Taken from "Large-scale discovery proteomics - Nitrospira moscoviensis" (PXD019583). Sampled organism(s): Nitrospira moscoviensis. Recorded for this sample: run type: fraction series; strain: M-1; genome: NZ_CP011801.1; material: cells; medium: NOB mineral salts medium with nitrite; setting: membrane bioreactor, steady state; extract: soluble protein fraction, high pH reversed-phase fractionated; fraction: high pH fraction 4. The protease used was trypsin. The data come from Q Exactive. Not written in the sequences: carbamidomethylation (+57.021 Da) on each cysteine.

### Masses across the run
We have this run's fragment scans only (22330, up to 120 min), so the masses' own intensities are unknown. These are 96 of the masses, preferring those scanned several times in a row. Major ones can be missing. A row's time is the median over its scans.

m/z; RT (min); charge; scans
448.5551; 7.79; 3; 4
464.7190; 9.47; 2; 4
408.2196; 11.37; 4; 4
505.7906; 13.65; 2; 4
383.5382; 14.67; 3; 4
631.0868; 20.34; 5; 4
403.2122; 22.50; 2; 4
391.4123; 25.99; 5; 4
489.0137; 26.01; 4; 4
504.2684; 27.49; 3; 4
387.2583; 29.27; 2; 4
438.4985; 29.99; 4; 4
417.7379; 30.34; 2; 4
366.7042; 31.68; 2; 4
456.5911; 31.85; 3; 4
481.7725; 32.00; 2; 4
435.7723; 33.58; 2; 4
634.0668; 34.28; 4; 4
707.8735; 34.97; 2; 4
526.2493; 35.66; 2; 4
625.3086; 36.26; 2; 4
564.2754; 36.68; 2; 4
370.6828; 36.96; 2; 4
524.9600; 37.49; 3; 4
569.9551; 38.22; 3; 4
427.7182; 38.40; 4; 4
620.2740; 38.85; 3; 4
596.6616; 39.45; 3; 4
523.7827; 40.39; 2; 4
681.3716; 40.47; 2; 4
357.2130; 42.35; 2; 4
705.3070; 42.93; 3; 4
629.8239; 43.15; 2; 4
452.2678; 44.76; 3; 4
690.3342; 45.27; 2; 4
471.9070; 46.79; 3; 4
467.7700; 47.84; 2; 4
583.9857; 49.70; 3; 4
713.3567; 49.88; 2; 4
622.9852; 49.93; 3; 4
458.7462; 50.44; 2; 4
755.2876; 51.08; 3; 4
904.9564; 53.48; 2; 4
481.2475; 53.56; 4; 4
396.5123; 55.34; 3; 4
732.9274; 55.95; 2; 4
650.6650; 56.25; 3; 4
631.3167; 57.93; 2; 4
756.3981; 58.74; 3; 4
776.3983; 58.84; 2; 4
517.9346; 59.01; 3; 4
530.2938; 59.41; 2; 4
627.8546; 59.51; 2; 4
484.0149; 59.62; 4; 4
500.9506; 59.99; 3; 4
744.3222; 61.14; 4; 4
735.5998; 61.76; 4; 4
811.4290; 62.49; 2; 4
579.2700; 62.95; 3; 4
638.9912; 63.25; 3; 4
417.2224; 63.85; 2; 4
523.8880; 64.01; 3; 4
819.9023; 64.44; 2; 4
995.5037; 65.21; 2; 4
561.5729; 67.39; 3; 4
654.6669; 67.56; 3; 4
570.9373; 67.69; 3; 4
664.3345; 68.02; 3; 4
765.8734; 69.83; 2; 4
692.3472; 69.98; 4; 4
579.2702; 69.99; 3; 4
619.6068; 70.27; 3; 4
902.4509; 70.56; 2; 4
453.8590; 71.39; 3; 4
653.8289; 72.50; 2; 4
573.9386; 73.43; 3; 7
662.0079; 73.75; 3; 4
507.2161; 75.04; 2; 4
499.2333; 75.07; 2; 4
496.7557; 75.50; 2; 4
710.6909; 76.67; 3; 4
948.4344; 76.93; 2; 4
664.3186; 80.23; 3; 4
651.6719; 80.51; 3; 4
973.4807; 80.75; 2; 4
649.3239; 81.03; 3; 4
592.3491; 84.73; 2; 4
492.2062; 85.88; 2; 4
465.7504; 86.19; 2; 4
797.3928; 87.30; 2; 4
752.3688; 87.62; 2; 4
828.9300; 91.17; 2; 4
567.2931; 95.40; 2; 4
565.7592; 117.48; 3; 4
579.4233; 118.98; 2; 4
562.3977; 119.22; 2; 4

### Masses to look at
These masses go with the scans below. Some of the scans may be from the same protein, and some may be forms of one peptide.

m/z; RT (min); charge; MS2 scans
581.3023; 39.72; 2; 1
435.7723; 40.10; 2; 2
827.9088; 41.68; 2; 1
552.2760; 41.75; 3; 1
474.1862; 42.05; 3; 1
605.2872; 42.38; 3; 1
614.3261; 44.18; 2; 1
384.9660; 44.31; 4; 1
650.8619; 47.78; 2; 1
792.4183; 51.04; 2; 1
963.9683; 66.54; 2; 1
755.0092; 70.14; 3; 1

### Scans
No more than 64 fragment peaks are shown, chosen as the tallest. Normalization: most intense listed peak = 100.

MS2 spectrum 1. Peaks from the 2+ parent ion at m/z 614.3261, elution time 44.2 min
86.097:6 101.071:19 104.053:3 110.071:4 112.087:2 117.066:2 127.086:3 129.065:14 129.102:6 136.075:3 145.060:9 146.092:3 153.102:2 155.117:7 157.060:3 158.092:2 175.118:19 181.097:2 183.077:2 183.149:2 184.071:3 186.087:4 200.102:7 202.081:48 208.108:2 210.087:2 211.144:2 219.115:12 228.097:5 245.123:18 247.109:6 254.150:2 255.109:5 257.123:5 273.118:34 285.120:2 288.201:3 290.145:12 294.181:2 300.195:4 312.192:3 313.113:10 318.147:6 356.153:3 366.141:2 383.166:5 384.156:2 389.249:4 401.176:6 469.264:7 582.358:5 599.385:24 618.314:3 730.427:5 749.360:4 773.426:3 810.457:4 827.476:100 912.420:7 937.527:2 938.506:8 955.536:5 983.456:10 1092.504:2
Marked peaks: no assignments
Suggested sequence: none found

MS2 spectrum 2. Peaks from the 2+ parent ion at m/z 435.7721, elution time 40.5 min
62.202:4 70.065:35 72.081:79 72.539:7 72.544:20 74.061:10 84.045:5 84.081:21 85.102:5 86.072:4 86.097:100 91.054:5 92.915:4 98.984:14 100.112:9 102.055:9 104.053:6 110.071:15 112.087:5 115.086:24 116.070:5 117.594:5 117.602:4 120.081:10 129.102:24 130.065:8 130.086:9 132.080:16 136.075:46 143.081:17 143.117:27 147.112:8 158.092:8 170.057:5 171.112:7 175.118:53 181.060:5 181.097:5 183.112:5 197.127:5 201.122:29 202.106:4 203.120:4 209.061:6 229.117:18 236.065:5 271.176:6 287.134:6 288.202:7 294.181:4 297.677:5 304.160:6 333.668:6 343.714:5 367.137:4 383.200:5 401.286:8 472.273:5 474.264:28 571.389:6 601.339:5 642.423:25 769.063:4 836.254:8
Marked peaks: 86.097 is immonium L/I | 72.081 is immonium V | 175.118 is y1 | 201.122 is a2 | 642.423 is y6 | 229.117 is b2 | 102.055 is immonium E | 401.286 is y3 | 158.092 is y1-NH3 | 288.202 is y2 | 571.389 is y5 | 271.176 is y2-NH3 | 84.045 is immonium E-H2O | 112.087 is immonium R-NH3
Suggested sequence: VEAGLLIR
Reliability: 0.98

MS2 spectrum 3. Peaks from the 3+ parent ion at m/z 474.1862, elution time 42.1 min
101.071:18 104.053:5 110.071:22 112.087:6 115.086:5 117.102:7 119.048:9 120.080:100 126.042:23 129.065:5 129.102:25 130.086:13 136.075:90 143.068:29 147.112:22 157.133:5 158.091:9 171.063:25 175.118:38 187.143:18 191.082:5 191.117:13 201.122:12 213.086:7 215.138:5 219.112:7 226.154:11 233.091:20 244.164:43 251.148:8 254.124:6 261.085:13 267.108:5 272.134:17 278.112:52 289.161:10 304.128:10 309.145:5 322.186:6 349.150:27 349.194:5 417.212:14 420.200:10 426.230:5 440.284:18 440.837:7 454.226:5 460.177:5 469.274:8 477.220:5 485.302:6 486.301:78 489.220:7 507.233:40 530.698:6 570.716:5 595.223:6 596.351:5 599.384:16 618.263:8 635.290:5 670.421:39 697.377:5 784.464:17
Marked peaks: no assignments
Suggested sequence: no peptide assigned
Some peaks fit a peptide that may have been co-isolated: YNALPTLR, 2+, precursor 474.27. Ions: 175.118 is y1 | 278.112 is b2 | 349.150 is b3 | 486.301 is y4 | 599.384 is y5 | 670.421 is y6 | 784.464 is y7

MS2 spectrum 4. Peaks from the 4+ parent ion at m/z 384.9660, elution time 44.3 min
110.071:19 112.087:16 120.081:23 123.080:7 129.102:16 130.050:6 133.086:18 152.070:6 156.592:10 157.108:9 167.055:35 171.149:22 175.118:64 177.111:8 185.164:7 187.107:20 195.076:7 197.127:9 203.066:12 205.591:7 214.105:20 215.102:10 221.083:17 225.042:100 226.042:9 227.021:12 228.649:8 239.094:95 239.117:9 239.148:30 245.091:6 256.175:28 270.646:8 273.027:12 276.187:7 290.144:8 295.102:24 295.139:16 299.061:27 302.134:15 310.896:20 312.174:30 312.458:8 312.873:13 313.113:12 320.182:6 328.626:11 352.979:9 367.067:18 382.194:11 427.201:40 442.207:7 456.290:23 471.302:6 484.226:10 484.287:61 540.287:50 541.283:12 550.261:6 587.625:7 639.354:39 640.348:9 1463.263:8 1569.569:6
Marked peaks: 175.118 is y1 | 484.287 is b4 | 540.287 is y4 | 427.201 is y3 | 639.354 is y5 | 239.148 is b2-NH3 | 256.175 is b2 | 456.290 is a4 | 120.081 is b2-NH3(2+) | 214.105 is y3(2+) | 110.071 is immonium H | 112.087 is immonium R-NH3 | 302.134 is int. SDV | 157.108 is y1-H2O | 270.646 is y4(2+) | 290.144 is y2 | 205.591 is y3-NH3(2+) | 320.182 is y5(2+)
Suggested sequence: VRVELSDVVIHDR
Reliability: 0.99

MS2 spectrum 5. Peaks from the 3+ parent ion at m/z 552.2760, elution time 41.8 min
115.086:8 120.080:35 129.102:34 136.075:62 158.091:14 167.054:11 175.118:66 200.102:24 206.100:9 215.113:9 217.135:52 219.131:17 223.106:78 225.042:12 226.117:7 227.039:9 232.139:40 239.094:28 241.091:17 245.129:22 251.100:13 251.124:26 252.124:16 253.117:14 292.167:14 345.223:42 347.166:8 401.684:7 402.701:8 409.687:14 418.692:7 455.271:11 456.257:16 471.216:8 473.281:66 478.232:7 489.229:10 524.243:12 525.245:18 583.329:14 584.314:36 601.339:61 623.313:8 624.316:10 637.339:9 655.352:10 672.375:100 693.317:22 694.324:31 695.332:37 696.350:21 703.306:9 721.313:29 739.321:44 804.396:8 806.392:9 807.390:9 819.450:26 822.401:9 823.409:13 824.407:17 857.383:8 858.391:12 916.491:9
Marked peaks: 672.375 is y6 | 223.106 is a2 | 175.118 is y1 | 473.281 is y4 | 136.075 is immonium Y | 601.339 is y5 | 217.135 is int. PF-CO | 739.321 is b7 | 345.223 is y3 | 232.139 is y2 | 584.314 is y5-NH3 | 120.080 is immonium F | 721.313 is b7-H2O | 819.450 is y7 | 200.102 is int. AQ | 245.129 is int. PF | 456.257 is y4-NH3 | 158.091 is y1-NH3 | 409.687 is b8-H2O(2+) | 251.100 is b2 | 455.271 is y4-H2O | 655.352 is y6-NH3 | 215.113 is y2-NH3 | 916.491 is y8 | 418.692 is b8(2+)
Suggested sequence: SYDKGTSPFAQQLGR
Reliability: 0.99

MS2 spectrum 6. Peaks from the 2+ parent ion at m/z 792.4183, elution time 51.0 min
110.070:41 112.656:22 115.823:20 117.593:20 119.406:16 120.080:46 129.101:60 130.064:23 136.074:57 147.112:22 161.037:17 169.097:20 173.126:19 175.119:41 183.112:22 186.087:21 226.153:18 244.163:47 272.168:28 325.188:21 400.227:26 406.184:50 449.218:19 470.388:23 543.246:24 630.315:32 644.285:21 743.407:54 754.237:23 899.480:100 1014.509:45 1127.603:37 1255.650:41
Marked peaks: 899.480 is y8 | 743.407 is y6 | 1014.509 is y9 | 175.119 is y1 | 1255.650 is y12 | 1127.603 is y10 | 630.315 is y5 | 272.168 is y2 | 400.227 is y3 | 183.112 is b2-H2O | 186.087 is int. QG | 173.126 is a2
Suggested sequence: VTQGALDGVITEQPR
Reliability: 0.99

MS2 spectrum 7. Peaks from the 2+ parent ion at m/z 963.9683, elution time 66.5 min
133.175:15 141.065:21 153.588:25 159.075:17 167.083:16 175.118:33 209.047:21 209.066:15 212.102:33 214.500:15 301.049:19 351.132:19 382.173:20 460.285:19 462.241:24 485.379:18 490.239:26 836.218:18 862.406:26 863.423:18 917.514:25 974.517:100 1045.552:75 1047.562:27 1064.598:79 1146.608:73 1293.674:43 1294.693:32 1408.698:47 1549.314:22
Marked peaks: 974.517 is y9 | 1045.552 is y10 | 1146.608 is y11 | 1408.698 is y13 | 1293.674 is y12 | 212.102 is b3-H2O | 175.118 is y1 | 141.065 is b2-H2O | 460.285 is y4 | 159.075 is b2
Suggested sequence: GTASTTDFTAGSIQETLAR
Reliability: 0.99

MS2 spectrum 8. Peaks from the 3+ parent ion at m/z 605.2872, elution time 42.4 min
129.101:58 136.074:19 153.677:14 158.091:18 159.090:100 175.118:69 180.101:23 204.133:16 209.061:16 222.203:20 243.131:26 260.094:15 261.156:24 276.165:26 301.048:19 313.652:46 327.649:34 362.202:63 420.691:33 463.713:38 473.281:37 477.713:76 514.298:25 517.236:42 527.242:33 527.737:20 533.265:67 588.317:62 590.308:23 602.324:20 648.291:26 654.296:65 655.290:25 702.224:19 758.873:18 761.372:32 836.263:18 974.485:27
Marked peaks: 159.090 is immonium W | 477.713 is b8(2+) | 175.118 is y1 | 533.265 is y5 | 654.296 is b6 | 517.236 is b5 | 327.649 is b6(2+) | 527.242 is b9(2+) | 420.691 is b7(2+) | 761.372 is y7 | 974.485 is y9 | 648.291 is y6 | 158.091 is y1-NH3
Suggested sequence: RSESGHWNVLDGVSDR
Reliability: 0.99

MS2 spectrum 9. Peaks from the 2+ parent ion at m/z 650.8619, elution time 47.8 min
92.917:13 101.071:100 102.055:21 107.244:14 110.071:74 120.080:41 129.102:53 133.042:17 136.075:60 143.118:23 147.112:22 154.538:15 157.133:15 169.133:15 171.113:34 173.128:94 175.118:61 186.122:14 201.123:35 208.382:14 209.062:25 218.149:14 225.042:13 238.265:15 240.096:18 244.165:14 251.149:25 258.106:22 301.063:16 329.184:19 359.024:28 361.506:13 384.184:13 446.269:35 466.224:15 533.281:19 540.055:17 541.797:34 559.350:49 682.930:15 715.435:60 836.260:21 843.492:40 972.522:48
Marked peaks: 101.071 is immonium Q | 173.128 is a2 | 175.118 is y1 | 715.435 is y7 | 559.350 is y5 | 972.522 is y9 | 843.492 is y8 | 201.123 is b2 | 446.269 is y4 | 541.797 is y10-H2O(2+) | 102.055 is immonium E | 329.184 is b3
Suggested sequence: SLQEQGVISIAR
Reliability: 0.99

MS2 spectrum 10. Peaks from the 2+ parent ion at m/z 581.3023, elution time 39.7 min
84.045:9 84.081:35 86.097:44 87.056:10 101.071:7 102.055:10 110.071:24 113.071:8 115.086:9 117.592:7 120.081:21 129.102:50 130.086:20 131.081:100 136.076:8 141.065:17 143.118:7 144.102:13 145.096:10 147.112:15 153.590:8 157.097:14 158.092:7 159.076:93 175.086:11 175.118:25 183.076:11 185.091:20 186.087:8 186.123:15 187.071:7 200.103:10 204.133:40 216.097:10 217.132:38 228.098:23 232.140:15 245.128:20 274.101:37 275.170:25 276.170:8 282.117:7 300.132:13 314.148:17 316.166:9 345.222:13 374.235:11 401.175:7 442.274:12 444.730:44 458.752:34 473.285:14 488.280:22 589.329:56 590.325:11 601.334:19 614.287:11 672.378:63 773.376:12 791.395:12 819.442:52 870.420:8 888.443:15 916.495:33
Relative to scan 5, this peptide measures about 493.22 Da lighter. The peaks in common include scan 5's y1, y2, y3, y4, y5, y6, y7 and y8.
Marked peaks: 131.081 is a2 | 159.076 is b2 | 672.378 is y6 | 819.442 is y7 | 86.097 is immonium L/I | 217.132 is int. PF-CO | 458.752 is y8(2+) | 916.495 is y8 | 175.118 is y1 | 228.098 is b3-H2O | 120.081 is immonium F | 245.128 is int. PF | 185.091 is int. SP | 601.334 is y5 | 141.065 is b2-H2O | 232.140 is y2 | 473.285 is y4 | 157.097 is int. SP-CO | 345.222 is y3 | 200.103 is int. AQ | 84.045 is immonium Q-NH3 | 316.166 is int. PFA | 158.092 is y1-NH3 | 101.071 is immonium Q
Suggested sequence: GTSPFAQQLGR
Reliability: 0.99

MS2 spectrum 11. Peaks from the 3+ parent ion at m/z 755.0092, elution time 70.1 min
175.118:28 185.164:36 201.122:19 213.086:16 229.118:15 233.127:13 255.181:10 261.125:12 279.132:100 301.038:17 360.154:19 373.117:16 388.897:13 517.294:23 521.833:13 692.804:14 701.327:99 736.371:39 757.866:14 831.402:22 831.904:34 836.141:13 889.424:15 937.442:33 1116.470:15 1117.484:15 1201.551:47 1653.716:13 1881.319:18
Marked peaks: 701.327 is y12(2+) | 831.904 is y14(2+)+i | 937.442 is y16(2+) | 175.118 is y1 | 517.294 is y3 | 831.402 is y14(2+) | 201.122 is a2 | 360.154 is int. PDF | 373.117 is int. DCP | 229.118 is b2 | 757.866 is y13(2+)
Suggested sequence: LDCPDFIPGSEAEQADRWR as its M+1 isotope
Reliability: 0.90

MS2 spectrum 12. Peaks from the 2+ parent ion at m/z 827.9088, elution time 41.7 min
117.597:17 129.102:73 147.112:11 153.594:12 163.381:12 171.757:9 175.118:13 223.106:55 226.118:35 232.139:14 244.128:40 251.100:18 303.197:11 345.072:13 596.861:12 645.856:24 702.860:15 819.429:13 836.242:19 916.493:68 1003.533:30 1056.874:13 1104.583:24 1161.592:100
Same neutral mass as scan 5, in a different charge state and at about the same time. The peaks in common include scan 5's b2, y1, y2 and y8.
Marked peaks: 1161.592 is y11 | 916.493 is y8 | 223.106 is a2 | 244.128 is int. DK | 1003.533 is y9 | 251.100 is b2 | 702.860 is y13(2+) | 232.139 is y2 | 175.118 is y1
Suggested sequence: SYDKGTSPFAQQLGR
Reliability: 0.99

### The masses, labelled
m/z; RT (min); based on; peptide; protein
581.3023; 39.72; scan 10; GTSPFAQQLGR; Putative Peptidase U62, TldE-like (A0A0K2GJR6)
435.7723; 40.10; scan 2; VEAGLLIR; YhdP central domain-containing protein (A0A0K2GFA7)
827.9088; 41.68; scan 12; SYDKGTSPFAQQLGR; Putative Peptidase U62, TldE-like (A0A0K2GJR6)
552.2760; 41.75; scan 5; SYDKGTSPFAQQLGR; Putative Peptidase U62, TldE-like (A0A0K2GJR6)
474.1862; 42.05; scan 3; no label; -
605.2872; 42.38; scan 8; RSESGHWNVLDGVSDR; YhdP central domain-containing protein (A0A0K2GFA7)
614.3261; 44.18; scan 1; no label; -
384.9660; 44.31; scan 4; VRVELSDVVIHDR; YhdP central domain-containing protein (A0A0K2GFA7)
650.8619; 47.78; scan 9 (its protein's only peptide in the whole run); SLQEQGVISIAR; Transcriptional regulator, MarR family (A0A0K2GC37) (rests on one peptide)
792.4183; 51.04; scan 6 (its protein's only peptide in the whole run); VTQGALDGVITEQPR; dITP/XTP pyrophosphatase (A0A0K2GDU1) (rests on one peptide)
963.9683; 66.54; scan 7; GTASTTDFTAGSIQETLAR; Putative Peptidase U62, TldE-like (A0A0K2GJR6)
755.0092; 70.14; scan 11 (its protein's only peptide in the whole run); LDCPDFIPGSEAEQADRWR as its M+1 isotope; Transcriptional regulator, MarR family (A0A0K2GC37) (rests on one peptide)

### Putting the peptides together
- Scans 2, 4 and 8: 3 peptides of YhdP central domain-containing protein (NITMOv2_3250, A0A0K2GFA7). These scans cover residues 63-75, 117-132 and 178-185 of its 1119 residues.
- Scans 5, 7, 10 and 12: 3 peptides of Putative Peptidase U62, TldE-like (NITMOv2_4830, A0A0K2GJR6). These scans cover residues 76-94 and 257-271 of its 448 residues.
- Scans 9 and 11: 2 peptides of Transcriptional regulator, MarR family (NITMOv2_1992, A0A0K2GC37). These scans cover residues 148-159 and 195-213 of its 222 residues.